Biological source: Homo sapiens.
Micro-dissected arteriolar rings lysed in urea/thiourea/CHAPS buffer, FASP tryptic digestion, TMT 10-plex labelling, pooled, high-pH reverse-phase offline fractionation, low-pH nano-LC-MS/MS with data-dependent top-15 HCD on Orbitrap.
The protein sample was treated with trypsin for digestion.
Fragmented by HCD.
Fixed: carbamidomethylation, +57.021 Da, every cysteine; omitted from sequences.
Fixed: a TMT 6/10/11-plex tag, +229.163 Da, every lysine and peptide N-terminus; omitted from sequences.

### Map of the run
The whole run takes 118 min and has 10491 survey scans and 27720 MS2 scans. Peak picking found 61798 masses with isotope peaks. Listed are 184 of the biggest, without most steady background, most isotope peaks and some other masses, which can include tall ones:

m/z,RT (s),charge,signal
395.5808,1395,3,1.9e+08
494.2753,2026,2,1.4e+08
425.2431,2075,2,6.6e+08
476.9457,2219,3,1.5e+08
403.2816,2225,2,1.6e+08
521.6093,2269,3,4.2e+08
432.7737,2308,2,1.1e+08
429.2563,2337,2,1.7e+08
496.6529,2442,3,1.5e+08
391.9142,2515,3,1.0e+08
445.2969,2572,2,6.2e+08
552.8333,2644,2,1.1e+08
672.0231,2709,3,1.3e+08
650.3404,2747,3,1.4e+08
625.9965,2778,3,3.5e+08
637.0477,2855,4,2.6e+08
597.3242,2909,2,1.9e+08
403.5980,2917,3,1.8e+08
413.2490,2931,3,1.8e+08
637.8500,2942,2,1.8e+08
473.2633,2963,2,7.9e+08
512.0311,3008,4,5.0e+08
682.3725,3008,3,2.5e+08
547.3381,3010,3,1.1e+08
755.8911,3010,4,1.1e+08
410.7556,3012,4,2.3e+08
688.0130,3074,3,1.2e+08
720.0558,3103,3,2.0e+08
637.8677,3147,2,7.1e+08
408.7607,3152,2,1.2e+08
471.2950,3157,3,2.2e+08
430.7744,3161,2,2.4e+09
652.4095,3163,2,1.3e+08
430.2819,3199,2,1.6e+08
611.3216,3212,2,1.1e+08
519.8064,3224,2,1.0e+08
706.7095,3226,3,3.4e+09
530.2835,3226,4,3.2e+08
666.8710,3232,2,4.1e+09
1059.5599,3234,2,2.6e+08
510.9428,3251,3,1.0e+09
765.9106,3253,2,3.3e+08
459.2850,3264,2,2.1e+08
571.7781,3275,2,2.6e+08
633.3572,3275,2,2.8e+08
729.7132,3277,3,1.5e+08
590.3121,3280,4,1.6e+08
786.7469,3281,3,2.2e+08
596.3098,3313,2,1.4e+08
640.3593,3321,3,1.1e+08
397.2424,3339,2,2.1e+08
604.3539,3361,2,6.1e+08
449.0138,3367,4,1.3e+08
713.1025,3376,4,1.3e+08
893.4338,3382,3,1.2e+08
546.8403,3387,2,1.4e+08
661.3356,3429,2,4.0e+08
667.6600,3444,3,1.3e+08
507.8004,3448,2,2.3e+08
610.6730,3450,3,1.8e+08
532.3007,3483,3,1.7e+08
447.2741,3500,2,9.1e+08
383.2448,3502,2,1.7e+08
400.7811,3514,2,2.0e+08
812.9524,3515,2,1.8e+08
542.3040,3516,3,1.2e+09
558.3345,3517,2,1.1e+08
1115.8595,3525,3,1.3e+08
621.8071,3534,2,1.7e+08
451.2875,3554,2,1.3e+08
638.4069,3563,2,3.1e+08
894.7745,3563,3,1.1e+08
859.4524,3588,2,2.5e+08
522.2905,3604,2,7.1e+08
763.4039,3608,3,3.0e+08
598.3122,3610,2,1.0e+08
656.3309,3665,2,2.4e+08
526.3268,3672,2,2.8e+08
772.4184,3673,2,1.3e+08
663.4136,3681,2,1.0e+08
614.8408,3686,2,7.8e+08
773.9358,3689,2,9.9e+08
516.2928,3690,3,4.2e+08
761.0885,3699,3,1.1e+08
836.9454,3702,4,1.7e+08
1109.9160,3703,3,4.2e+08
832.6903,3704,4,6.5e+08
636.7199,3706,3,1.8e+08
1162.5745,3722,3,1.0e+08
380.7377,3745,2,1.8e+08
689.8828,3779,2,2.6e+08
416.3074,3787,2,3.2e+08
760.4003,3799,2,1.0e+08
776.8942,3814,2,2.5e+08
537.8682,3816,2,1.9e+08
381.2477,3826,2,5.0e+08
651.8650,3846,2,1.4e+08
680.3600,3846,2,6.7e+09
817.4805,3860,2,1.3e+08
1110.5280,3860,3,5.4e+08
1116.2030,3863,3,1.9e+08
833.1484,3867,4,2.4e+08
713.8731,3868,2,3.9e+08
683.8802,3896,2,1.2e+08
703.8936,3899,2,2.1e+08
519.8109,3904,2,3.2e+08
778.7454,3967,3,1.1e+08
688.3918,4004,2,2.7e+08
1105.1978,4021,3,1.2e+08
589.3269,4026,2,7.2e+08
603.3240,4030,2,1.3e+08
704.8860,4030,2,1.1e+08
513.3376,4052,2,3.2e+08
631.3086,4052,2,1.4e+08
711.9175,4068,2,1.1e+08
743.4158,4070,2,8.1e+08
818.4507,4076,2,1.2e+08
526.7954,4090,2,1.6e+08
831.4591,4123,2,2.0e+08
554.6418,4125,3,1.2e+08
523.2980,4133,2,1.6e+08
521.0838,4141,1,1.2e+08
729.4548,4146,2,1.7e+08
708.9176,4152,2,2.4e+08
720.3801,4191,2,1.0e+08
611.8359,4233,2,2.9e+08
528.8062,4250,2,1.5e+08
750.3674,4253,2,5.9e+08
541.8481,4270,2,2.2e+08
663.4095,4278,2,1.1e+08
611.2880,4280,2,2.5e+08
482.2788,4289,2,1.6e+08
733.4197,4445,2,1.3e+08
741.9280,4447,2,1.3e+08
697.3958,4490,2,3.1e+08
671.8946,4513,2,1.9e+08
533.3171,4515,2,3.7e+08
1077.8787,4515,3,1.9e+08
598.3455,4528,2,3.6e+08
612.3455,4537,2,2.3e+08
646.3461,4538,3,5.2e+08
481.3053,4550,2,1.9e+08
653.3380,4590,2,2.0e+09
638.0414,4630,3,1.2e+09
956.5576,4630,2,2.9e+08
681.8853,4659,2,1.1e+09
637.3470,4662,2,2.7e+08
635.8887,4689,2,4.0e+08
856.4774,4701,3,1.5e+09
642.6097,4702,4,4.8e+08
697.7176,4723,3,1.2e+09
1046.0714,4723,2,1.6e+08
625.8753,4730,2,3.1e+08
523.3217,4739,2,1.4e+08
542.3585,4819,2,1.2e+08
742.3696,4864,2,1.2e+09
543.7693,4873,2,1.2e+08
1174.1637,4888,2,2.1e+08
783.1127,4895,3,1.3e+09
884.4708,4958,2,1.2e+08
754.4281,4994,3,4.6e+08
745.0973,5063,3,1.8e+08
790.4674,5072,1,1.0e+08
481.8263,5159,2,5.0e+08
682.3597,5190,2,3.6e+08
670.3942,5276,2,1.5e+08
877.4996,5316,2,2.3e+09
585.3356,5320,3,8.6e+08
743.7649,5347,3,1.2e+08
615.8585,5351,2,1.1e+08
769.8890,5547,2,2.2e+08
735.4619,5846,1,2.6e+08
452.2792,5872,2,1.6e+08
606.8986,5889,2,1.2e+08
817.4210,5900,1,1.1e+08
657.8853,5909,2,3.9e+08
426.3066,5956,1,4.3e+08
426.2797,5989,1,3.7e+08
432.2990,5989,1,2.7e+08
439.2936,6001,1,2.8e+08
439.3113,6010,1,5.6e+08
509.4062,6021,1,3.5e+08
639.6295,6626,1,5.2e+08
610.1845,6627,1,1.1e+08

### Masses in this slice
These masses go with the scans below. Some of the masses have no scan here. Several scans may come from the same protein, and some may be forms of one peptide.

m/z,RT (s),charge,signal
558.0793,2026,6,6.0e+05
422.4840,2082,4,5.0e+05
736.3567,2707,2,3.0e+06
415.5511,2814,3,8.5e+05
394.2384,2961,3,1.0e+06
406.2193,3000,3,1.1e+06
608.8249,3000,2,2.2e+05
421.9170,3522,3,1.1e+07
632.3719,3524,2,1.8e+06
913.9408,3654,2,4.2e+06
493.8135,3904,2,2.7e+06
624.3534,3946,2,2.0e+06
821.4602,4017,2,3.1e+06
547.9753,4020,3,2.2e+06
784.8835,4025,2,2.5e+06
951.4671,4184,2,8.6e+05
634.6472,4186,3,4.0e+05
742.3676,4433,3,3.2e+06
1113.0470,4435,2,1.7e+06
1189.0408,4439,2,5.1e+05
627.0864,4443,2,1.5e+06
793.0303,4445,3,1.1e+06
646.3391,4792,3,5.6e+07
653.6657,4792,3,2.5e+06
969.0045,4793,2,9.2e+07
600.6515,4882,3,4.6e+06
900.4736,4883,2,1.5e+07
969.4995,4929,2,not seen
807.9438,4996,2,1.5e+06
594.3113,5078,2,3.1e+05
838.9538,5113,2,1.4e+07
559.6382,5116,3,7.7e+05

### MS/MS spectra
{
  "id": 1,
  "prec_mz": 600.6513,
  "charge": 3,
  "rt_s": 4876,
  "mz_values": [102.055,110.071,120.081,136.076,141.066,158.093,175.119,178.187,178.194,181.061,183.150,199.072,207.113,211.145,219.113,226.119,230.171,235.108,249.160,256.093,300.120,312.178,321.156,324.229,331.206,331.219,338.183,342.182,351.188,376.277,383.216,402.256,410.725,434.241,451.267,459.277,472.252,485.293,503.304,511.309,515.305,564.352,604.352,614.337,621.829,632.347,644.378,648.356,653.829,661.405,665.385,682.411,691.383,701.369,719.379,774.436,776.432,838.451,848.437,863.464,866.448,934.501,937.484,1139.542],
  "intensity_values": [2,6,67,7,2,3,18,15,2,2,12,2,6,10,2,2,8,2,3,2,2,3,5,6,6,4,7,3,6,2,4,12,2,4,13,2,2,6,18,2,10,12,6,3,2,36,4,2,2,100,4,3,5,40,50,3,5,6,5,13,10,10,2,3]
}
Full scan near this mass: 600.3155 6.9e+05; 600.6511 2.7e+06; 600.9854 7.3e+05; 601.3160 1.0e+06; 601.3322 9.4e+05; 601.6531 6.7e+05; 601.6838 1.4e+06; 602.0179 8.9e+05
Annotated peaks: 102.055 Imm-E | 120.081 Imm-F | 136.076 Imm-Y | 158.093 y1-NH3 | 175.119 y1 | 183.150 internal-PI-CO | 207.113 internal-SF-CO | 211.145 internal-PI | 219.113 internal-FA | 230.171 whole tag | 235.108 internal-SF | 300.120 internal-SDP | 321.156 y2-NH3 | 324.229 internal-PIL | 331.206 y5^2+ | 331.219 b1 | 338.183 y2 | 402.256 b2 | 434.241 y3-NH3 | 451.267 y3 | 485.293 b3-H2O | 503.304 b3 | 564.352 y4 | 604.352 a4 | 614.337 b4-H2O | 632.347 b4 | 644.378 y5-NH3 | 661.405 y5 | 691.383 a5 | 701.369 b5-H2O | 719.379 b5 | 776.432 y6 | 838.451 a6 | 848.437 b6-H2O | 863.464 y7 | 866.448 b6 | 934.501 y8 | 937.484 b7 | 1139.542 b9
Likeliest peptide: TATESFASDPILYR
Est. probability: 0.99
Next best: none found
Source protein: Pyruvate kinase PKM (PKM, P14618)

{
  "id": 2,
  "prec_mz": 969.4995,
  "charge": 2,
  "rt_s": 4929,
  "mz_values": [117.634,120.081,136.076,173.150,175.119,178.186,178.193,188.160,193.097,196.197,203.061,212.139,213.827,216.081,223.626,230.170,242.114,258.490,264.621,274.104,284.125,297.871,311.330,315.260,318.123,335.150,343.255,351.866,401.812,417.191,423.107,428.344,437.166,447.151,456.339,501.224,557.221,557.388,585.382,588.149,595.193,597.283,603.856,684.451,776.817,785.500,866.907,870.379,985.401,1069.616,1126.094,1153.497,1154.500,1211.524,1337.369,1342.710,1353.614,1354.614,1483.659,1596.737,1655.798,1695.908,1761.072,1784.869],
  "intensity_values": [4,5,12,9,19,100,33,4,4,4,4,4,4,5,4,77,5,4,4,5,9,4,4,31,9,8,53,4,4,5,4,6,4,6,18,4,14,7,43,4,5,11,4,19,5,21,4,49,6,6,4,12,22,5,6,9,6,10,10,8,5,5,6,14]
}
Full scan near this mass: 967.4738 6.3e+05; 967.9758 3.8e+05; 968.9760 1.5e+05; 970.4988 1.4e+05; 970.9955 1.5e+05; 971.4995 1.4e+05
Annotated peaks: 136.076 Imm-Y | 175.119 y1 | 230.170 whole tag | 274.104 internal-ADS | 284.125 internal-PAD | 315.260 a1 | 318.123 y2-NH3 | 335.150 y2 | 343.255 b1 | 417.191 y3-NH3 | 428.344 a2 | 437.166 internal-SGEY | 456.339 b2 | 557.221 internal-PADSGE | 557.388 a3 | 585.382 b3 | 597.283 y4 | 684.451 b4 | 785.500 b5 | 870.379 y7 | 985.401 y8 | 1153.497 y10 | 1353.614 y12
Likeliest peptide: LLQ[+0.9840]VTPADSGEYVCR
Est. probability: 0.99
Next best: none found
Source protein: Basement membrane-specific heparan sulfate proteoglycan core protein (HSPG2, P98160)

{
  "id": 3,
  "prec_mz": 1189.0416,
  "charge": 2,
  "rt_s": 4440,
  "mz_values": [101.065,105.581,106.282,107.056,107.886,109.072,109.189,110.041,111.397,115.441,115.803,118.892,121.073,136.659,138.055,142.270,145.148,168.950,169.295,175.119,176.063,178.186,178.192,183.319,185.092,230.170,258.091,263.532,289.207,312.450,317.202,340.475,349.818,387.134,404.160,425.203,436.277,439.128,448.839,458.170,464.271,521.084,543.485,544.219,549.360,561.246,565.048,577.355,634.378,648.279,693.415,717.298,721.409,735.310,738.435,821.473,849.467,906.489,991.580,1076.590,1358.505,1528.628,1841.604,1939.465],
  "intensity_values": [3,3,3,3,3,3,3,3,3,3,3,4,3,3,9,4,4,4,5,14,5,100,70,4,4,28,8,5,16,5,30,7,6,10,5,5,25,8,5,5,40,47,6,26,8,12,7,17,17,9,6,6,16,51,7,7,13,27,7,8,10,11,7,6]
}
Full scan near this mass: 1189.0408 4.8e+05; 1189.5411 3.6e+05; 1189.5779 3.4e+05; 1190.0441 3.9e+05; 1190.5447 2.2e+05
Annotated peaks: 175.119 y1 | 185.092 internal-SP | 230.170 whole tag | 258.091 internal-PC | 289.207 a1 | 317.202 b1 | 387.134 internal-PCE | 436.277 a2 | 439.128 internal-CYD | 464.271 b2 | 544.219 y4-NH3 | 549.360 a3 | 561.246 y4 | 577.355 b3 | 634.378 b4 | 648.279 y5 | 693.415 a5 | 717.298 y6-H2O | 721.409 b5 | 735.310 y6 | 821.473 a6 | 849.467 b6 | 906.489 b7 | 1076.590 b9 | 1358.505 y11 | 1528.628 y13
Likeliest peptide: SFLGSQGIGQCYDSSPCER
Est. probability: 0.99
Next best: none found
Source protein: Basement membrane-specific heparan sulfate proteoglycan core protein (HSPG2, P98160)

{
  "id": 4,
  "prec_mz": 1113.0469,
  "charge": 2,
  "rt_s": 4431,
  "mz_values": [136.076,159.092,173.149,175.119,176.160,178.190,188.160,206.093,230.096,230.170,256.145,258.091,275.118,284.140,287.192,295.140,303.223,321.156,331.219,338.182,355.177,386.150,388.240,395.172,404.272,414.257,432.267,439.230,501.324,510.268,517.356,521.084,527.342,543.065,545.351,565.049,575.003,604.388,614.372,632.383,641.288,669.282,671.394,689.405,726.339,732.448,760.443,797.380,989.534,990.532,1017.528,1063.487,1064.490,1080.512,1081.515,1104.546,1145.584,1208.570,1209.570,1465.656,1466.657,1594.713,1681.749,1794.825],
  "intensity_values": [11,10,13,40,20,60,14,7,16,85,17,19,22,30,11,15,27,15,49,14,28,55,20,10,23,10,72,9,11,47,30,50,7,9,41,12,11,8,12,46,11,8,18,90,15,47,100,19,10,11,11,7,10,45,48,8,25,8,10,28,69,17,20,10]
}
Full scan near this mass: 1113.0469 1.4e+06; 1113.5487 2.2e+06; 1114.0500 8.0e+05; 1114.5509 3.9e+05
Annotated peaks: 136.076 Imm-Y | 159.092 Imm-W | 175.119 y1 | 230.096 internal-PC-CO | 230.170 whole tag | 256.145 internal-PW-CO | 258.091 internal-PC | 284.140 internal-PW | 303.223 a1 | 321.156 y2-NH3 | 331.219 b1 | 338.182 y2 | 355.177 internal-PWA | 386.150 internal-PCQ | 404.272 a2 | 414.257 b2-H2O | 432.267 b2 | 439.230 y3 | 510.268 y4 | 517.356 a3 | 527.342 b3-H2O | 545.351 b3 | 604.388 a4 | 614.372 b4-H2O | 632.383 b4 | 669.282 internal-PCQPW | 671.394 b5-H2O | 689.405 b5 | 726.339 y6 | 732.448 a6 | 760.443 b6 | 797.380 y7 | 989.534 a8 | 990.532 a8 M+1 | 1017.528 b8 | 1063.487 y9-NH3 | 1080.512 y9 | 1081.515 y9 M+1 | 1145.584 b9 | 1208.570 y10 | 1209.570 y10 M+1 | 1465.656 y12
Likeliest peptide: TTLSGAPCQPWASEATYR
Est. probability: 0.99
Next best: none found
Source protein: Coagulation factor XII (F12, P00748)

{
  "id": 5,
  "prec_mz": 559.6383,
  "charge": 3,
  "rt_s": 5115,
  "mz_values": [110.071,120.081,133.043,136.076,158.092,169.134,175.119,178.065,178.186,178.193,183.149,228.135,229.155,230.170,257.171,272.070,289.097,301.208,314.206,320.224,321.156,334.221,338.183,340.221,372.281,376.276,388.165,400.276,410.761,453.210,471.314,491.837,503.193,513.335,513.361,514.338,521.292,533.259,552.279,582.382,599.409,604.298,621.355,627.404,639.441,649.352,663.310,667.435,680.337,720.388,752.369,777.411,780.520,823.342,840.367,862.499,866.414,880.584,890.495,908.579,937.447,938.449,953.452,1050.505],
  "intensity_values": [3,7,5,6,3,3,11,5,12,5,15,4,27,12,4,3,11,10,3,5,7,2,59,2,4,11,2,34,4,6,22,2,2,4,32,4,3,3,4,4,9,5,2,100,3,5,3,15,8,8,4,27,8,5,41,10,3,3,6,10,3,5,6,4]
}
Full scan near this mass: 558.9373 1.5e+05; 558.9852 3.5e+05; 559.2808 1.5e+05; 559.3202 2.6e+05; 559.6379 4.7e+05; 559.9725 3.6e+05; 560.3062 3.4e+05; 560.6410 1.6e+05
Annotated peaks: 133.043 Imm-C(cam) | 136.076 Imm-Y | 158.092 y1-NH3 | 175.119 y1 | 228.135 internal-LN | 230.170 whole tag | 289.097 internal-CQ | 301.208 b1 | 321.156 y2-NH3 | 338.183 y2 | 372.281 a2 | 388.165 internal-CQV | 400.276 b2 | 453.210 y3 | 503.193 internal-CQVD | 513.361 b3 | 552.279 y4 | 599.409 a4 | 627.404 b4 | 663.310 y5-NH3 | 680.337 y5 | 823.342 y6-NH3 | 840.367 y6 | 953.452 y7 | 1050.505 y8
Likeliest peptide: AVLNPLCQVDYR
Est. probability: 0.99
Next best: none found
Source protein: Protein transport protein Sec23A (SEC23A, Q15436) (or a close relative)

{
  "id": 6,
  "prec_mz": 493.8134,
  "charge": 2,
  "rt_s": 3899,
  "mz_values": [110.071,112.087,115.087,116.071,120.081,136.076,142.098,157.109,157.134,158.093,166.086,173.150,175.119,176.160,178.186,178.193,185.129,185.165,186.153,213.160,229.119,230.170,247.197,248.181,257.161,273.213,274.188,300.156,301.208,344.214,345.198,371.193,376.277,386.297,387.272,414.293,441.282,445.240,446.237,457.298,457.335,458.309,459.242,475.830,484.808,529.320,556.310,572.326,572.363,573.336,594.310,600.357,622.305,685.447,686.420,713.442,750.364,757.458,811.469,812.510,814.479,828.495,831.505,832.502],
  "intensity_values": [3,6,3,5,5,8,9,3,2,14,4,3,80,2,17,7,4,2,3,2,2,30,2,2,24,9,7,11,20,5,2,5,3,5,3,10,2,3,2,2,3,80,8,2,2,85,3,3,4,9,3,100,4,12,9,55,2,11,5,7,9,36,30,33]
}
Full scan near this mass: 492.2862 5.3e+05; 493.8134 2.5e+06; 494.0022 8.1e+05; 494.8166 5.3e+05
Annotated peaks: 112.087 Imm-R-NH3 | 157.109 y1-H2O | 157.134 internal-AL-CO | 158.093 y1-NH3 | 175.119 y1 | 185.129 internal-AL | 185.165 internal-LV-CO | 213.160 internal-LV | 229.119 internal-LD | 230.170 whole tag | 257.161 y2-NH3 | 273.213 a1 | 274.188 y2 | 300.156 internal-LDA | 301.208 b1 | 386.297 a2 | 387.272 y3 | 414.293 b2 | 441.282 y4-NH3 | 458.309 y4 | 484.808 precursor-H2O^2+ | 529.320 b3 | 556.310 y5-NH3 | 572.363 a4 | 573.336 y5 | 600.357 b4 | 685.447 a5 | 686.420 y6 | 713.442 b5 | 812.510 b6
Likeliest peptide: ALDALVR
Est. probability: 0.70
Next best: none found

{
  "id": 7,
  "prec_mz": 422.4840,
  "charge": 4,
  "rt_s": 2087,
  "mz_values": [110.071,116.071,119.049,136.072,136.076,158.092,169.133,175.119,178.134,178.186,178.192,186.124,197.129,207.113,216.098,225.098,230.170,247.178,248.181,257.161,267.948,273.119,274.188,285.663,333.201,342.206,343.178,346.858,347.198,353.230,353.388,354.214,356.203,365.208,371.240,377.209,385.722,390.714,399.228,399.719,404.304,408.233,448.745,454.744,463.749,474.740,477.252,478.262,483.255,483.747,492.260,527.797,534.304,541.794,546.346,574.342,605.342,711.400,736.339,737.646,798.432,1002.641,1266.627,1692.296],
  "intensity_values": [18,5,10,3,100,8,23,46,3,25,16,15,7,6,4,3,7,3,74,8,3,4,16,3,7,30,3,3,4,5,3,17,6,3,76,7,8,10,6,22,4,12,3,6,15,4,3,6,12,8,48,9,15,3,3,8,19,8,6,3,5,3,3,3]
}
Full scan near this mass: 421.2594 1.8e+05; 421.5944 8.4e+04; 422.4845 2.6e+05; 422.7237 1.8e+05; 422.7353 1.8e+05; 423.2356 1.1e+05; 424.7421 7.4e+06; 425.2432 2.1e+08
Annotated peaks: 110.071 Imm-H | 136.076 Imm-Y | 158.092 y1-NH3 | 169.133 internal-PV-CO | 175.119 y1 | 186.124 y3^2+ | 197.129 internal-PV | 216.098 internal-SQ | 225.098 internal-SH | 230.170 whole tag | 257.161 y2-NH3 | 273.119 internal-SQG | 274.188 y2 | 347.198 b5-H2O^2+ | 353.230 y3-H2O | 354.214 y3-NH3 | 356.203 b5^2+ | 371.240 y3 | 390.714 b6-H2O^2+ | 399.719 b6^2+ | 454.744 b7-H2O^2+ | 463.749 b7^2+ | 483.255 b8-H2O^2+ | 483.747 b8-NH3^2+ | 492.260 b8^2+ | 534.304 y4 | 541.794 b9^2+ | 546.346 a4 | 574.342 b4 | 605.342 y5 | 711.400 b5 | 798.432 b6
Likeliest peptide: LSGSHSQGVAYPVR
Est. probability: 0.99
Next best: none found
Source protein: Basement membrane-specific heparan sulfate proteoglycan core protein (HSPG2, P98160)

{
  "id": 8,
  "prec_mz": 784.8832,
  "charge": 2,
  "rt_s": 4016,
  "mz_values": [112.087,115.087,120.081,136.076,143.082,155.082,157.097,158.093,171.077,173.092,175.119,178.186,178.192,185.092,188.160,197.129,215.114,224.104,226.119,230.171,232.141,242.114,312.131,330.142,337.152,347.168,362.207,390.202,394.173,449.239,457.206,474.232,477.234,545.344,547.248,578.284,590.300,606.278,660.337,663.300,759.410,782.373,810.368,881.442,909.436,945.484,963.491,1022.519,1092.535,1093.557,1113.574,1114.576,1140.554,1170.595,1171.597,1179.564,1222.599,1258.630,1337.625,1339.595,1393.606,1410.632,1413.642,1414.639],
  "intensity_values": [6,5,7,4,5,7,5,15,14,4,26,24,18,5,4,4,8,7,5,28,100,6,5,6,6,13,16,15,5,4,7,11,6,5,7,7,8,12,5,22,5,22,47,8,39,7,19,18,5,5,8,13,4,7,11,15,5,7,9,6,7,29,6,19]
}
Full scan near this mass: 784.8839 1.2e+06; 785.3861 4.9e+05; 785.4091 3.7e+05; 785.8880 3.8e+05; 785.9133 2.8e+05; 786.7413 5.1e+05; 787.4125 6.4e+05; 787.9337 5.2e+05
Annotated peaks: 112.087 Imm-R-NH3 | 120.081 Imm-F | 158.093 y1-NH3 | 175.119 y1 | 215.114 y2-NH3 | 230.171 whole tag | 232.141 y2 | 330.142 y3-NH3 | 347.168 y3 | 362.207 a1 | 390.202 b1 | 449.239 a2 | 477.234 b2 | 547.248 y5 | 578.284 a3 | 606.278 b3 | 660.337 y6 | 663.300 b4 | 782.373 a5 | 810.368 b5 | 881.442 a6 | 909.436 b6 | 945.484 y9-H2O | 963.491 y9 | 1022.519 b7 | 1092.535 y10 | 1093.557 b8 | 1179.564 y11 | 1222.599 b9 | 1337.625 b10
Likeliest peptide: CSEGFVLAEDGR
Est. probability: 0.99
Next best: none found
Source protein: Matrilin-2 (MATN2, O00339)

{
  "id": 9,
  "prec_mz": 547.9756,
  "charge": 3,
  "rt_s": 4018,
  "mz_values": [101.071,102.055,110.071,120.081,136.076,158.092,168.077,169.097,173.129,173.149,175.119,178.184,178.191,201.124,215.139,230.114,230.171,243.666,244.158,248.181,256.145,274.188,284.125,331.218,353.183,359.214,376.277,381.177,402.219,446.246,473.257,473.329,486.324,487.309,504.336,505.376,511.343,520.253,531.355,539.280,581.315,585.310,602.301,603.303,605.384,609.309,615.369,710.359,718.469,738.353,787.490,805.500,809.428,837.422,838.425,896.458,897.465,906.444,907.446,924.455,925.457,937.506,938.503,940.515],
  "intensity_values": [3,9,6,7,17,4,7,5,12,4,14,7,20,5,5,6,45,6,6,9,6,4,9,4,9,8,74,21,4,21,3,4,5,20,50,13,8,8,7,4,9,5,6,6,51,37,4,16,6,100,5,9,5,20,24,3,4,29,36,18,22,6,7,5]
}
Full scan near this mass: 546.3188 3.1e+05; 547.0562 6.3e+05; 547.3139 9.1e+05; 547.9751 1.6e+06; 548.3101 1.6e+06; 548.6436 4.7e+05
Annotated peaks: 101.071 Imm-Q | 102.055 Imm-E | 136.076 Imm-Y | 173.129 internal-SL-CO | 201.124 internal-SL | 215.139 internal-LT | 230.114 internal-TQ | 230.171 whole tag | 244.158 y2-NH3^2+ | 331.218 a1 | 359.214 b1 | 376.277 y1 | 446.246 b2 | 486.324 y2-H2O | 487.309 y2-NH3 | 504.336 y2 | 581.315 a3 | 605.384 y3 | 609.309 b3 | 710.359 a4 | 718.469 y4 | 738.353 b4 | 787.490 y5-H2O | 805.500 y5 | 809.428 a5 | 837.422 b5 | 896.458 a6 | 897.465 a6 M+1 | 906.444 b6-H2O | 924.455 b6 | 925.457 b6 M+1
Likeliest peptide: ESYEVSLTQK
Est. probability: 0.99
Next best: none found
Source protein: OCIA domain-containing protein 1 (OCIAD1, Q9NX40)

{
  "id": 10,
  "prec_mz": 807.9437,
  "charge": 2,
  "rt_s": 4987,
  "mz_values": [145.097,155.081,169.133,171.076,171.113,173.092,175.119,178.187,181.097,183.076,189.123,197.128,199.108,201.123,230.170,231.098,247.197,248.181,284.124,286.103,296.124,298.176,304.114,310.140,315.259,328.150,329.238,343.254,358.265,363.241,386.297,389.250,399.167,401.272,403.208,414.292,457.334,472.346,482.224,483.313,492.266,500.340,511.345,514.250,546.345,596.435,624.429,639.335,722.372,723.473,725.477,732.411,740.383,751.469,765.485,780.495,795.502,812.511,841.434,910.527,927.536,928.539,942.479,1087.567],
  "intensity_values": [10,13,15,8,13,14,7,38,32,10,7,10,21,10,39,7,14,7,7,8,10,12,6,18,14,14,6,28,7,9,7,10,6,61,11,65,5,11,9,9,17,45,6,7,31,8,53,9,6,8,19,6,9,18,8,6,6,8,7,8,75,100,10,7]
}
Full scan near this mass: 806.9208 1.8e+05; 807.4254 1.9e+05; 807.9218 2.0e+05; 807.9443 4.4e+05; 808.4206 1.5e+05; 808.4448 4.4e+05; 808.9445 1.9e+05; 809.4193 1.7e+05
Annotated peaks: 171.113 y2-H2O | 189.123 y2 | 230.170 whole tag | 286.103 internal-TSD-H2O | 304.114 internal-TSD | 310.140 internal-PTE-H2O | 315.259 a1 | 328.150 internal-PTE | 343.254 b1 | 386.297 a2 | 414.292 b2 | 511.345 b3 | 514.250 internal-PITSD | 596.435 a4 | 624.429 b4 | 725.477 b5 | 812.511 b6 | 927.536 b7
Likeliest peptide: LAPITSDPTEATAV
Est. probability: 0.99
Next best: none found
Source protein: Pyruvate kinase PKM (PKM, P14618)

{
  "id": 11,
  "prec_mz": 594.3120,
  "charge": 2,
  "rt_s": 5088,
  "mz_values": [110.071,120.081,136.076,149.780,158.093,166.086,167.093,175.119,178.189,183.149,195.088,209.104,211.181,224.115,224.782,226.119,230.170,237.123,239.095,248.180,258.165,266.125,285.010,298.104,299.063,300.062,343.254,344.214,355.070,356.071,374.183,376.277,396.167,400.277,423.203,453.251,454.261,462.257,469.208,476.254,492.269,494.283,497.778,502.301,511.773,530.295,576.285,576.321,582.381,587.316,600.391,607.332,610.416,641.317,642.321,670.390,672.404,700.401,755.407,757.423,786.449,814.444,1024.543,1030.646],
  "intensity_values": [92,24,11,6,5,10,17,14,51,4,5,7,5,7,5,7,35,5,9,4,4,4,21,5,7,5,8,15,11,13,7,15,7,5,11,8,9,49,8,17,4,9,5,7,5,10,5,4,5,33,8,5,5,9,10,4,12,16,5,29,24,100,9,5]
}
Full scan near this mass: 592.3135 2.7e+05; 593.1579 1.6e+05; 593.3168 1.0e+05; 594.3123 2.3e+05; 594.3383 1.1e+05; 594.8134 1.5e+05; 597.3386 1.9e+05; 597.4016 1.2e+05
Annotated peaks: 110.071 Imm-H | 120.081 Imm-F | 166.086 y1 | 167.093 internal-GH-CO | 195.088 internal-GH | 209.104 internal-HA | 230.170 whole tag | 237.123 y2 | 266.125 internal-GHA | 344.214 b1 | 374.183 y3 | 476.254 b7^2+ | 502.301 a2 | 511.773 b8^2+ | 530.295 b2 | 587.316 b3 | 672.404 a4 | 700.401 b4 | 757.423 b5 | 786.449 a6 | 814.444 b6
Likeliest peptide: NWGLGGHAF
Est. probability: 0.99
Next best: none found
Source protein: Coagulation factor XII (F12, P00748)

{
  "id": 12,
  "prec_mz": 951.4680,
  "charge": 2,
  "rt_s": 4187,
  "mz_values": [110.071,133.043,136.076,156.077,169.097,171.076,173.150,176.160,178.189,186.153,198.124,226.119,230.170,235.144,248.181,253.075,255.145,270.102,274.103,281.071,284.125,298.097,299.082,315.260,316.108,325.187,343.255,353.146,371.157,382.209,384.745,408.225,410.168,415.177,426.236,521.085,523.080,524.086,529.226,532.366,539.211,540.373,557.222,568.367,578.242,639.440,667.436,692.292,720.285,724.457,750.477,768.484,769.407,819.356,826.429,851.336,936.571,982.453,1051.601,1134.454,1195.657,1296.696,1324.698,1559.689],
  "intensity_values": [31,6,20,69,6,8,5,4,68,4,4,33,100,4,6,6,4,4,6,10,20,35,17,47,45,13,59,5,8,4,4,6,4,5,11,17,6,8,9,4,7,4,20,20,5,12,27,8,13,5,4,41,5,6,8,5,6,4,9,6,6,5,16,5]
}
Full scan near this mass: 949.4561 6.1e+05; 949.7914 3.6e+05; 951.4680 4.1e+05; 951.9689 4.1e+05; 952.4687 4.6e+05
Annotated peaks: 110.071 Imm-H | 133.043 Imm-C(cam) | 136.076 Imm-Y | 156.077 y1 | 169.097 internal-PA | 198.124 internal-PQ-CO | 226.119 internal-PQ | 230.170 whole tag | 274.103 internal-ADS | 284.125 internal-PAD | 298.097 y2-H2O | 315.260 a1 | 316.108 y2 | 325.187 internal-PQV | 343.255 b1 | 371.157 internal-PADS | 415.177 y3 | 426.236 internal-PQVT | 540.373 a3 | 557.222 internal-PADSGE | 568.367 b3 | 578.242 y4 | 639.440 a4 | 667.436 b4 | 750.477 b5-H2O | 768.484 b5 | 851.336 y7 | 936.571 b7 | 1051.601 b8 | 1134.454 y10 | 1195.657 b10 | 1296.696 a11 | 1324.698 b11 | 1559.689 y14
Likeliest peptide: IPQVTPADSGEYVCH
Est. probability: 0.99
Next best: none found
Source protein: Basement membrane-specific heparan sulfate proteoglycan core protein (HSPG2, P98160)

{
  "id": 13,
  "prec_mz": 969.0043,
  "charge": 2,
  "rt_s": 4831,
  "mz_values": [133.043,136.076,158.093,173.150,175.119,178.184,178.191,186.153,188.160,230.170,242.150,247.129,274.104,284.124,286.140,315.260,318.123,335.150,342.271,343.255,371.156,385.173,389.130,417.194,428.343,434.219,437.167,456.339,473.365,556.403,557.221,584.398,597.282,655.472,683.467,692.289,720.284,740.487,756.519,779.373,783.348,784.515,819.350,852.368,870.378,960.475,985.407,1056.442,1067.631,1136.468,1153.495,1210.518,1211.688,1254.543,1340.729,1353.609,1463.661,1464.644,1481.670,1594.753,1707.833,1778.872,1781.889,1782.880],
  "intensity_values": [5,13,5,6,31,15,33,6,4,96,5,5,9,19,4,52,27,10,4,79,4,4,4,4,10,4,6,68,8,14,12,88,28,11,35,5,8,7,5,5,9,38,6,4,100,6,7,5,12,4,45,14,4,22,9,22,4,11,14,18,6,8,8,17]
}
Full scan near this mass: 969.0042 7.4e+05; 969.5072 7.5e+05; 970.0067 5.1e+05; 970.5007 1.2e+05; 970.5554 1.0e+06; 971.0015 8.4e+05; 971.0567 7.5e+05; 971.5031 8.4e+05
Compared with scan 2, the neutral mass is about 0.99 Da lighter. Recurring here: that scan's b2, y1, y2, y4, y7, y8, y10 and y12. Moved by the same mass: scan 2's b3 to 584.398, b4 to 683.467, b5 to 784.515.
Annotated peaks: 133.043 Imm-C(cam) | 136.076 Imm-Y | 158.093 y1-NH3 | 175.119 y1 | 230.170 whole tag | 242.150 internal-LQ | 274.104 internal-ADS | 284.124 internal-PAD | 315.260 a1 | 318.123 y2-NH3 | 335.150 y2 | 343.255 b1 | 371.156 internal-PADS | 385.173 internal-TPAD | 389.130 internal-DSGE | 417.194 y3-NH3 | 428.343 a2 | 434.219 y3 | 437.167 internal-SGEY | 456.339 b2 | 556.403 a3 | 557.221 internal-PADSGE | 584.398 b3 | 597.282 y4 | 655.472 a4 | 683.467 b4 | 756.519 a5 | 783.348 y6 | 784.515 b5 | 852.368 y7-H2O | 870.378 y7 | 985.407 y8 | 1056.442 y9 | 1067.631 b8 | 1136.468 y10-NH3 | 1153.495 y10 | 1211.688 b10 | 1254.543 y11 | 1340.729 b11 | 1353.609 y12 | 1463.661 y13-H2O | 1464.644 y13-NH3 | 1481.670 y13 | 1594.753 y14
Likeliest peptide: LLQVTPADSGEYVCR
Est. probability: 0.99
Next best: none found
Source protein: Basement membrane-specific heparan sulfate proteoglycan core protein (HSPG2, P98160)

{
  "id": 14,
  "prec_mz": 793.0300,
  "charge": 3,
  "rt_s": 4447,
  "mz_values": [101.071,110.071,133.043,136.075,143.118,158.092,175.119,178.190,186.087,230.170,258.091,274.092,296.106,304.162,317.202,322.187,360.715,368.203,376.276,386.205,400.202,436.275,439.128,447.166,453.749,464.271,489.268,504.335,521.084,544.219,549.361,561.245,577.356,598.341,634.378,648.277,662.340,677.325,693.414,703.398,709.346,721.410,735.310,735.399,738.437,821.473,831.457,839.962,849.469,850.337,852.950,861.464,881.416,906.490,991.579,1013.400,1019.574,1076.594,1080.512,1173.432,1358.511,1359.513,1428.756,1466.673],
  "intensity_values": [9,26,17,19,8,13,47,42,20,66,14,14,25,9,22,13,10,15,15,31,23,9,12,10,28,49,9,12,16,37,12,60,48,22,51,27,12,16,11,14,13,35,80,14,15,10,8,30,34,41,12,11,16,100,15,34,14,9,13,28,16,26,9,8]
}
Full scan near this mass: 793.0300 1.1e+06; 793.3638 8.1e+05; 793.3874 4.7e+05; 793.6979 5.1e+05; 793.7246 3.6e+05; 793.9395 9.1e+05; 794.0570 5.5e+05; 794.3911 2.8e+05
The same neutral mass as scan 3, in a different charge state and at about the same time. Shared peaks include that scan's b6, b7, b9, y1, y4, y5, y6 and y11.
Annotated peaks: 101.071 Imm-Q | 133.043 Imm-C(cam) | 136.075 Imm-Y | 158.092 y1-NH3 | 175.119 y1 | 186.087 internal-QG | 230.170 whole tag | 258.091 internal-PC | 304.162 y2 | 317.202 b1 | 386.205 internal-LGSQ | 436.275 a2 | 439.128 internal-CYD | 447.166 y3-NH3 | 464.271 b2 | 544.219 y4-NH3 | 549.361 a3 | 561.245 y4 | 577.356 b3 | 634.378 b4 | 648.277 y5 | 693.414 a5 | 703.398 b5-H2O | 721.410 b5 | 735.310 y6 | 821.473 a6 | 831.457 b6-H2O | 849.469 b6 | 850.337 y7 | 906.490 b7 | 991.579 a8 | 1013.400 y8 | 1019.574 b8 | 1076.594 b9 | 1173.432 y9 | 1358.511 y11 | 1359.513 y11 M+1
Likeliest peptide: SFLGSQGIGQCYDSSPCER
Est. probability: 0.99
Next best: none found
Source protein: Basement membrane-specific heparan sulfate proteoglycan core protein (HSPG2, P98160)

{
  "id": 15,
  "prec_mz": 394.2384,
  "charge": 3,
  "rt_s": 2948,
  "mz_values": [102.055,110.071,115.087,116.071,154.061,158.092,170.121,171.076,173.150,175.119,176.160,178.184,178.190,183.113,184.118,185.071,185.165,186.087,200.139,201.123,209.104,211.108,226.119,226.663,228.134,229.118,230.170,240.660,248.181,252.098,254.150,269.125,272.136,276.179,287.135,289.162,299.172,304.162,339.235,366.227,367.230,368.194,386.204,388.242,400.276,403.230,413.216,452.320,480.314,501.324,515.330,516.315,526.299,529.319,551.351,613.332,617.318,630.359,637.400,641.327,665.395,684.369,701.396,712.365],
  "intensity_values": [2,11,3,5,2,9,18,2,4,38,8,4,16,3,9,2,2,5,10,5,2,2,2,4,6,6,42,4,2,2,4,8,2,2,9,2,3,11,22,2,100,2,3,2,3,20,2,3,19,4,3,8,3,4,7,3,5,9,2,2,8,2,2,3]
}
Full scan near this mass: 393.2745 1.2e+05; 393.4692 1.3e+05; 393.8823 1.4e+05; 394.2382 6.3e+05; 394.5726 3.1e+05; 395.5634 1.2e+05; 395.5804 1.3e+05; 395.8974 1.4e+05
Annotated peaks: 102.055 Imm-E | 110.071 Imm-H | 158.092 y1-NH3 | 175.119 y1 | 184.118 b1^2+ | 186.087 internal-AN | 200.139 internal-NI-CO | 201.123 internal-VE-CO | 211.108 internal-VE-H2O | 228.134 internal-NI | 229.118 internal-VE | 230.170 whole tag | 240.660 b2^2+ | 276.179 b3^2+ | 287.135 y2-NH3 | 299.172 internal-LAN | 304.162 y2 | 339.235 a1 | 367.230 b1 | 386.204 y3-NH3 | 403.230 y3 | 452.320 a2 | 480.314 b2 | 516.315 y4 | 551.351 b3 | 613.332 y5-NH3 | 630.359 y5 | 637.400 a4 | 665.395 b4 | 684.369 y6-NH3 | 701.396 y6
Likeliest peptide: HLANIVER
Est. probability: 0.99
Next best: none found
Source protein: E3 ubiquitin-protein ligase TRIM22 (TRIM22, Q8IYM9) (or a close relative)

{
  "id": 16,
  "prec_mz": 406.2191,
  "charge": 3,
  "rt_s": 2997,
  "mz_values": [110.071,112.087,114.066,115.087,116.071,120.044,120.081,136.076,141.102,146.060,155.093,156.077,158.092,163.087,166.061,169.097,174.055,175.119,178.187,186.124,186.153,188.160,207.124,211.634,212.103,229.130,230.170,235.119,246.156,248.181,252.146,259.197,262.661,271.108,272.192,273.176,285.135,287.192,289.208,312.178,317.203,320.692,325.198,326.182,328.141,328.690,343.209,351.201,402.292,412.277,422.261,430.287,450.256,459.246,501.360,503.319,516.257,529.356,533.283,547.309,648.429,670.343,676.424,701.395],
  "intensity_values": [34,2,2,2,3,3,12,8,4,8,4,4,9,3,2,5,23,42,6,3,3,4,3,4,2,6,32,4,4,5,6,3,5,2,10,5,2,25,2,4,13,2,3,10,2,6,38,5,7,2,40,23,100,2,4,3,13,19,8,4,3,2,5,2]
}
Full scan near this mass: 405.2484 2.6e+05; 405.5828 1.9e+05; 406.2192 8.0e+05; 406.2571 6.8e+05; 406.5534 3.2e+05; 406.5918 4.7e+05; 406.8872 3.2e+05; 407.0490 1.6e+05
Annotated peaks: 110.071 Imm-H | 112.087 Imm-R-NH3 | 136.076 Imm-Y | 141.102 internal-PA-CO | 158.092 y1-NH3 | 169.097 internal-PA | 175.119 y1 | 207.124 internal-PH-CO | 229.130 y2-NH3 | 230.170 whole tag | 235.119 internal-PH | 246.156 y2 | 259.197 a1 | 287.192 b1 | 325.198 y3-H2O | 326.182 y3-NH3 | 328.141 internal-HW[+3.9949] | 343.209 y3 | 422.261 a2 | 450.256 b2 | 516.257 y4-NH3 | 533.283 y4 | 547.309 b3 | 670.343 y5
Likeliest peptide: GYPHW[+3.9949]PAR
Est. probability: 0.90
Next best: none found
Source protein: Hepatoma-derived growth factor (HDGF, P51858) (or a close relative)

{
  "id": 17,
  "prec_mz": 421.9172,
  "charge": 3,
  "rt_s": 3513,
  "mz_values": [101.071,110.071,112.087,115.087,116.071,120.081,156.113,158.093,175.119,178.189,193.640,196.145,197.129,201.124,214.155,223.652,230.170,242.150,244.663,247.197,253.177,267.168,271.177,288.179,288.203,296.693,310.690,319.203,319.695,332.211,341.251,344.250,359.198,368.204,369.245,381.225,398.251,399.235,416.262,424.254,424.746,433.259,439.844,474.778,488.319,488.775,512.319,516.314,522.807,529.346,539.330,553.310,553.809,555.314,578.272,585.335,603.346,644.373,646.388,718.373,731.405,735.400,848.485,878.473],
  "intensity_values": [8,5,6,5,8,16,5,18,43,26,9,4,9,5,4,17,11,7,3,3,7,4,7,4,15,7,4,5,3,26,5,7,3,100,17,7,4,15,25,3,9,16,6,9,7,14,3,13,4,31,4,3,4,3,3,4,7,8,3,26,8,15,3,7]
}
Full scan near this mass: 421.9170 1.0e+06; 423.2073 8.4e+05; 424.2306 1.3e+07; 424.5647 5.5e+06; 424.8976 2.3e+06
Annotated peaks: 101.071 Imm-Q | 112.087 Imm-R-NH3 | 120.081 Imm-F | 158.093 y1-NH3 | 175.119 y1 | 193.640 b1^2+ | 214.155 internal-IQ-CO | 230.170 whole tag | 242.150 internal-IQ | 271.177 y2-NH3 | 288.203 y2 | 310.690 b3^2+ | 359.198 b4-H2O^2+ | 368.204 b4^2+ | 398.251 y3-H2O | 399.235 y3-NH3 | 416.262 y3 | 424.746 b5^2+ | 488.775 b6^2+ | 512.319 y4-NH3 | 516.314 b2-NH3 | 529.346 y4 | 603.346 b3-NH3 | 644.373 y5 | 718.373 b4-NH3 | 731.405 y6 | 735.400 b4 | 848.485 b5 | 878.473 y7
Likeliest peptide: RFSDIQIR
Est. probability: 0.99
Next best: none found
Source protein: C-1-tetrahydrofolate synthase, cytoplasmic (MTHFD1, P11586)

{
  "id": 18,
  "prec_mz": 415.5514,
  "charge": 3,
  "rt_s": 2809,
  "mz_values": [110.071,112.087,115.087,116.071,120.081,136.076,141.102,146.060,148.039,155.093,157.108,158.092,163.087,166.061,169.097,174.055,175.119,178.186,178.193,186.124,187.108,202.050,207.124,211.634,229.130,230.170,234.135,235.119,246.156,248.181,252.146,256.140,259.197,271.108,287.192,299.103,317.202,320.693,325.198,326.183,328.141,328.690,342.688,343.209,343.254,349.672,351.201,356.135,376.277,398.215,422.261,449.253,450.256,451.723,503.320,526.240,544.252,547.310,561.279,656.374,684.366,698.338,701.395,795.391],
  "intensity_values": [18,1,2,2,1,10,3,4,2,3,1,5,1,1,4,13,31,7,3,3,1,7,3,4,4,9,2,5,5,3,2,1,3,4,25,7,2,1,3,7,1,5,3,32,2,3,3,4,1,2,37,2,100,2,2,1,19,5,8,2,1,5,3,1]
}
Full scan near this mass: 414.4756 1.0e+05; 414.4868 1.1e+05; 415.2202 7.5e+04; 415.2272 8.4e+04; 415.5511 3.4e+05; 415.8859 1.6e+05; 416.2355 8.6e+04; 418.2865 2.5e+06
Against scan 16, this peptide measures about 28.00 Da heavier. Recurring here: scan 16's b1, b2, b3, y1, y2 and y3. Moved by the same mass: scan 16's y4 to 561.279, y5 to 698.338.
Annotated peaks: 110.071 Imm-H | 112.087 Imm-R-NH3 | 136.076 Imm-Y | 141.102 internal-PA-CO | 157.108 y1-H2O | 158.092 y1-NH3 | 169.097 internal-PA | 175.119 y1 | 207.124 internal-PH-CO | 229.130 y2-NH3 | 230.170 whole tag | 235.119 internal-PH | 246.156 y2 | 259.197 a1 | 287.192 b1 | 325.198 y3-H2O | 326.183 y3-NH3 | 328.141 internal-HW[+31.9898]-CO | 342.688 b4^2+ | 343.209 y3 | 349.672 y5^2+ | 356.135 internal-HW[+31.9898] | 422.261 a2 | 450.256 b2 | 451.723 b5^2+ | 544.252 y4-NH3 | 547.310 b3 | 561.279 y4 | 656.374 a4 | 684.366 b4 | 698.338 y5 | 795.391 y6
Likeliest peptide: GYPHW[+31.9898]PAR
Est. probability: 0.90
Next best: none found
Source protein: Hepatoma-derived growth factor (HDGF, P51858) (or a close relative)

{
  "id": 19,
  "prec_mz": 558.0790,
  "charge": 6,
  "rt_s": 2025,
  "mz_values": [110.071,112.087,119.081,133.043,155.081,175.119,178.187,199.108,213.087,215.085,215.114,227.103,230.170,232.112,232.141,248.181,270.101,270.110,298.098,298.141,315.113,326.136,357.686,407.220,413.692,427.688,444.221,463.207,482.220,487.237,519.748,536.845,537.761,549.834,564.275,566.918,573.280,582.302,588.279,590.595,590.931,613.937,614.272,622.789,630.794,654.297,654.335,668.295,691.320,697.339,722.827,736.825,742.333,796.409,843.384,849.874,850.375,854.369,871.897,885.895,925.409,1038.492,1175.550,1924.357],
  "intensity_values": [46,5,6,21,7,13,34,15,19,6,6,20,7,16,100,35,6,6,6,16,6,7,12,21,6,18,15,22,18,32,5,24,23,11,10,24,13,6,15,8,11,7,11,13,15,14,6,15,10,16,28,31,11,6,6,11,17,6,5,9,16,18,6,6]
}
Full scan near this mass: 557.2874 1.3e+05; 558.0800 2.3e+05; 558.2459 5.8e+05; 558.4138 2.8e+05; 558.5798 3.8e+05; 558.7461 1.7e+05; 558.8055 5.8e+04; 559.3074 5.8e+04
Annotated peaks: 110.071 Imm-H | 112.087 Imm-R-NH3 | 133.043 Imm-C(cam) | 155.081 internal-GP | 175.119 y1 | 199.108 internal-PE-CO | 213.087 internal-PD | 215.114 y2-NH3 | 227.103 internal-PE | 230.170 whole tag | 232.141 y2 | 270.101 internal-HC-CO | 270.110 internal-SQ[-17.0265]A | 298.098 internal-HC | 298.141 internal-PEA | 315.113 internal-CGP | 357.686 y6^2+ | 407.220 y7^2+ | 427.688 b5^2+ | 444.221 y4 | 463.207 b6^2+ | 482.220 internal-ALHC | 487.237 y8^2+ | 519.748 b7^2+ | 537.761 y9^2+ | 564.275 y10-H2O^2+ | 566.918 b12^3+ | 573.280 y10^2+ | 588.279 b8^2+ | 590.595 b13^3+ | 590.931 b13^3+ M+1 | 630.794 y11^2+ | 668.295 b9^2+ | 697.339 y6-NH3 | 736.825 b10^2+ | 796.409 y7-NH3 | 849.874 b12^2+ | 850.375 b12^2+ M+1 | 854.369 b5 | 925.409 b6 | 1038.492 b7 | 1175.550 b8
Likeliest peptide: CEHSQ[-17.0265]ALHCHPEACGPDATCVNRPDGR
Est. probability: 0.70
Next best: none found
Source protein: Basement membrane-specific heparan sulfate proteoglycan core protein (HSPG2, P98160), if the peptide is right

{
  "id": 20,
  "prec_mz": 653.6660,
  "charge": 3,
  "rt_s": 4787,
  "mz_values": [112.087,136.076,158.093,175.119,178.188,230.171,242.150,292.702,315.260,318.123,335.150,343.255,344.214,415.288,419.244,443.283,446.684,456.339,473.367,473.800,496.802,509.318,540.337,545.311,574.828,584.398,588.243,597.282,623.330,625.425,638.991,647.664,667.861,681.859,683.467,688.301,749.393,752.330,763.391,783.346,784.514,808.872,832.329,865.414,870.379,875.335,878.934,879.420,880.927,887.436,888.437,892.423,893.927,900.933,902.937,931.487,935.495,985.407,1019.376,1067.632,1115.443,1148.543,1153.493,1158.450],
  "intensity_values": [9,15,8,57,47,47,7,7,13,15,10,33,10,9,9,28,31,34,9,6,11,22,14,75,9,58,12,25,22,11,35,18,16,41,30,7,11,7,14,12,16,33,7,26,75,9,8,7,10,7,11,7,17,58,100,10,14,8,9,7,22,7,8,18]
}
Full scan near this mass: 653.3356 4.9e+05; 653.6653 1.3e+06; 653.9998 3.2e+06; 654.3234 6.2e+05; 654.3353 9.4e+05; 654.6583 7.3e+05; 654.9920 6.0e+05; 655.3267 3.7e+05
Compared with scan 13, this peptide measures about 21.98 Da heavier. Recurring here: that scan's b3, b4, b5, y1, y2, y4, y6 and y7.
Annotated peaks: 112.087 Imm-R-NH3 | 136.076 Imm-Y | 158.093 y1-NH3 | 175.119 y1 | 230.171 whole tag | 315.260 a1 | 318.123 y2-NH3 | 335.150 y2 | 343.255 b1 | 456.339 b2 | 584.398 b3 | 588.243 y10^2+ | 597.282 y4 | 647.664 precursor-H2O^3+ | 683.467 b4 | 688.301 y12^2+ | 752.330 y13^2+ | 783.346 y6 | 784.514 b5 | 808.872 y14^2+ | 870.379 y7 | 1158.450 y10-NH3
Likeliest peptide: LLQVTPADSGEYVCR plus a sodium ion in place of a proton (+21.982 Da), site not determined
Est. probability: 0.90
Next best: none found
Source protein: Basement membrane-specific heparan sulfate proteoglycan core protein (HSPG2, P98160)

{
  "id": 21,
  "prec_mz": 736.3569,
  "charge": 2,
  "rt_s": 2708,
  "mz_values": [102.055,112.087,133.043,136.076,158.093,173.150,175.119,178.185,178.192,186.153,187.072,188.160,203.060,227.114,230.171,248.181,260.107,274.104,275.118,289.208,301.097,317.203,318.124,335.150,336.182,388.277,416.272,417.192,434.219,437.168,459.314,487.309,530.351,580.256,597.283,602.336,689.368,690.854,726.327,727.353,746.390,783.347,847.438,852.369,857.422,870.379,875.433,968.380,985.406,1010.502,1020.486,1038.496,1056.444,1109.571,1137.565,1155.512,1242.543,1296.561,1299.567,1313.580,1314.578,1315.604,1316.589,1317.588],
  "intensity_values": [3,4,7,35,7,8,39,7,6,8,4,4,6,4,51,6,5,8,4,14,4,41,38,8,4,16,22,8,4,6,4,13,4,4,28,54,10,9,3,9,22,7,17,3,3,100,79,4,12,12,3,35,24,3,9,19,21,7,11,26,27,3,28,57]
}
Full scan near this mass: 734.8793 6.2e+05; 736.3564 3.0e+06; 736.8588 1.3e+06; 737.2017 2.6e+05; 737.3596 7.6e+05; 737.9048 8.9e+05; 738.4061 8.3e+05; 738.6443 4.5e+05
Annotated peaks: 102.055 Imm-E | 112.087 Imm-R-NH3 | 133.043 Imm-C(cam) | 136.076 Imm-Y | 158.093 y1-NH3 | 175.119 y1 | 187.072 internal-AD | 230.171 whole tag | 260.107 internal-VC | 274.104 internal-ADS | 289.208 a1 | 317.203 b1 | 318.124 y2-NH3 | 335.150 y2 | 388.277 a2 | 416.272 b2 | 417.192 y3-NH3 | 434.219 y3 | 437.168 internal-SGEY | 459.314 a3 | 487.309 b3 | 580.256 y4-NH3 | 597.283 y4 | 602.336 b4 | 689.368 b5 | 726.327 y5 | 727.353 precursor-H2O^2+ | 746.390 b6 | 783.347 y6 | 847.438 a7 | 852.369 y7-H2O | 857.422 b7-H2O | 870.379 y7 | 875.433 b7 | 968.380 y8-NH3 | 985.406 y8 | 1010.502 a8 | 1020.486 b8-H2O | 1038.496 b8 | 1056.444 y9 | 1109.571 a9 | 1137.565 b9 | 1155.512 y10
Likeliest peptide: SVADSGEYVCR
Est. probability: 0.99
Next best: none found
Source protein: Basement membrane-specific heparan sulfate proteoglycan core protein (HSPG2, P98160)

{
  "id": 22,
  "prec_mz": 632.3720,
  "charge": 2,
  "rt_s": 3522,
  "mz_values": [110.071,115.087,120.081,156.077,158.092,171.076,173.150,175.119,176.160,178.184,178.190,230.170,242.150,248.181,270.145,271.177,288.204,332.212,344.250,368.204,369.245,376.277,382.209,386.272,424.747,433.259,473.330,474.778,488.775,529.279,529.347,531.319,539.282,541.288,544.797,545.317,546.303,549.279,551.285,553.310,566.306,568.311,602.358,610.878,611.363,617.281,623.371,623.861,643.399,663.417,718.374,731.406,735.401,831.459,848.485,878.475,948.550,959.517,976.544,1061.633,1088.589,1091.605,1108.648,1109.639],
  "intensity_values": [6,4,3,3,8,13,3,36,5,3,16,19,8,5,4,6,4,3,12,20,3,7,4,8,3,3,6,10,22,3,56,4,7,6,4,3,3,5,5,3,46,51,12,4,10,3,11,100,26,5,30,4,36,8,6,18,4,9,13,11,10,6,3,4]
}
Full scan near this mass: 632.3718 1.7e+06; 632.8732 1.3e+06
Same neutral mass as scan 17, at another charge and at about the same time. Shared peaks include scan 17's b5, b5^2+, b6^2+, y1, y2, y4, y6 and y7.
Annotated peaks: 120.081 Imm-F | 158.092 y1-NH3 | 175.119 y1 | 230.170 whole tag | 242.150 internal-IQ | 271.177 y2-NH3 | 288.204 y2 | 368.204 b4^2+ | 386.272 b1 | 424.747 b5^2+ | 488.775 b6^2+ | 529.347 y4 | 545.317 b7^2+ | 602.358 b3-H2O | 623.371 precursor-H2O^2+ | 623.861 precursor-NH3^2+ | 718.374 b4-NH3 | 731.406 y6 | 735.401 b4 | 831.459 b5-NH3 | 848.485 b5 | 878.475 y7 | 948.550 a6 | 959.517 b6-NH3 | 976.544 b6
Likeliest peptide: RFSDIQIR
Est. probability: 0.99
Next best: none found
Source protein: C-1-tetrahydrofolate synthase, cytoplasmic (MTHFD1, P11586)

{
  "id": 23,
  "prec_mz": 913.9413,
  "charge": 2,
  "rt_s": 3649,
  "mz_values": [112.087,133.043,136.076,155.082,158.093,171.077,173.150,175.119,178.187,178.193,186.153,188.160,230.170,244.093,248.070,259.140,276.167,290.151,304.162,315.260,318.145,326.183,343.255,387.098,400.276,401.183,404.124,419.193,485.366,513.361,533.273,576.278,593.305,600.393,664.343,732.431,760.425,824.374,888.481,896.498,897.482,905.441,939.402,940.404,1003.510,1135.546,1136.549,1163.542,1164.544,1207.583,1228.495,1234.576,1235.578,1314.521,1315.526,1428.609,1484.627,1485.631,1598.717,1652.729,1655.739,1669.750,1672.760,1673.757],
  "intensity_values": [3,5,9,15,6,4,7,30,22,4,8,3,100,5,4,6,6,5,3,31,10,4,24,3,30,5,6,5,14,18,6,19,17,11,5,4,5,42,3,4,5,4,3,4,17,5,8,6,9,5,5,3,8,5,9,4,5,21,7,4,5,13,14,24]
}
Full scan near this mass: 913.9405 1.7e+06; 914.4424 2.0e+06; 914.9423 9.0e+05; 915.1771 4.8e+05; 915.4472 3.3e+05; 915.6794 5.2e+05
Annotated peaks: 112.087 Imm-R-NH3 | 133.043 Imm-C(cam) | 136.076 Imm-Y | 155.082 internal-PG | 158.093 y1-NH3 | 175.119 y1 | 230.170 whole tag | 244.093 internal-QD | 248.070 internal-SC | 259.140 y2-NH3 | 276.167 y2 | 315.260 a1 | 318.145 internal-PGY | 343.255 b1 | 400.276 b2 | 404.124 internal-CQD | 419.193 internal-PGYT | 485.366 a3 | 513.361 b3 | 576.278 y5-NH3 | 593.305 y5 | 600.393 b4 | 664.343 y6 | 732.431 a5 | 760.425 b5 | 824.374 y7 | 888.481 b6 | 939.402 y8 | 1003.510 b7 | 1135.546 a8 | 1163.542 b8 | 1234.576 b9 | 1314.521 y11 | 1484.627 y13
Likeliest peptide: IGLSCQDCAPGYTR
Est. probability: 0.99
Next best: none found
Source protein: Basement membrane-specific heparan sulfate proteoglycan core protein (HSPG2, P98160)

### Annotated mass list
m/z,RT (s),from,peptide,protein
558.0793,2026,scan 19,CEHSQ[-17.0265]ALHCHPEACGPDATCVNRPDGR (uncertain),"HSPG2, if the peptide is right"
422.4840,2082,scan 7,LSGSHSQGVAYPVR,HSPG2
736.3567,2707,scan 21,SVADSGEYVCR,HSPG2
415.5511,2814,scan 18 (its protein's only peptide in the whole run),GYPHW[+31.9898]PAR,HDGF (or a close relative) (rests on one peptide)
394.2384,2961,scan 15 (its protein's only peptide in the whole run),HLANIVER,TRIM22 (or a close relative) (rests on one peptide)
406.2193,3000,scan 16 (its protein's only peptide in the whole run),GYPHW[+3.9949]PAR,HDGF (or a close relative) (rests on one peptide)
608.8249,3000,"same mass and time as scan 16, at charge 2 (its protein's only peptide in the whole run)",GYPHW[+3.9949]PAR,HDGF (or a close relative) (rests on one peptide)
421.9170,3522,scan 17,RFSDIQIR,MTHFD1
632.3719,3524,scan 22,RFSDIQIR,MTHFD1
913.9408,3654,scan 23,IGLSCQDCAPGYTR,HSPG2
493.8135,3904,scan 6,ALDALVR (uncertain),-
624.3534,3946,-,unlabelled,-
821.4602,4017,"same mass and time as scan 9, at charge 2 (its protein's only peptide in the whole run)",ESYEVSLTQK,OCIAD1 (rests on one peptide)
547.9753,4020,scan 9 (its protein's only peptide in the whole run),ESYEVSLTQK,OCIAD1 (rests on one peptide)
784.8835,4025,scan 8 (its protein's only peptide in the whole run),CSEGFVLAEDGR,MATN2 (rests on one peptide)
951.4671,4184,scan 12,IPQVTPADSGEYVCH,HSPG2
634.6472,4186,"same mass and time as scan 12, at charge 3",IPQVTPADSGEYVCH,HSPG2
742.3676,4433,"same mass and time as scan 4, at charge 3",TTLSGAPCQPWASEATYR,F12
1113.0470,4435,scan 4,TTLSGAPCQPWASEATYR,F12
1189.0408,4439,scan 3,SFLGSQGIGQCYDSSPCER,HSPG2
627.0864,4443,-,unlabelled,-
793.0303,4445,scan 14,SFLGSQGIGQCYDSSPCER,HSPG2
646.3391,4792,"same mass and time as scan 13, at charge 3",LLQVTPADSGEYVCR,HSPG2
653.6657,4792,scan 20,"LLQVTPADSGEYVCR and a sodium ion in place of a proton (+21.982 Da), position not fixed by the fragments",HSPG2
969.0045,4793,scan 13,LLQVTPADSGEYVCR,HSPG2
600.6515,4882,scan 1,TATESFASDPILYR,PKM
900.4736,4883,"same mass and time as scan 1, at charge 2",TATESFASDPILYR,PKM
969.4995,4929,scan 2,LLQ[+0.9840]VTPADSGEYVCR,HSPG2
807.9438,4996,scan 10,LAPITSDPTEATAV,PKM
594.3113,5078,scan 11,NWGLGGHAF,F12
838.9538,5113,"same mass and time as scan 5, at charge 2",AVLNPLCQVDYR,SEC23A (or a close relative)
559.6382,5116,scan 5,AVLNPLCQVDYR,SEC23A (or a close relative)

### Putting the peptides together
- Scans 1 and 10: 2 peptides of Pyruvate kinase PKM (PKM, P14618). These scans cover residues 93-106 and 401-414 of its 531 residues.
- Scans 2, 3, 7, 12, 13, 14, 20, 21 and 23: 6 peptides of Basement membrane-specific heparan sulfate proteoglycan core protein (HSPG2, P98160). These scans cover residues 1537-1550, 2490-2504, 2524-2537, 2587-2601, 2687-2697 and 4092-4110 of its 4391 residues. Scan 19 may belong here too.
- Scans 4 and 11: 2 peptides of Coagulation factor XII (F12, P00748). These scans cover residues 231-248 and 257-265 of its 615 residues.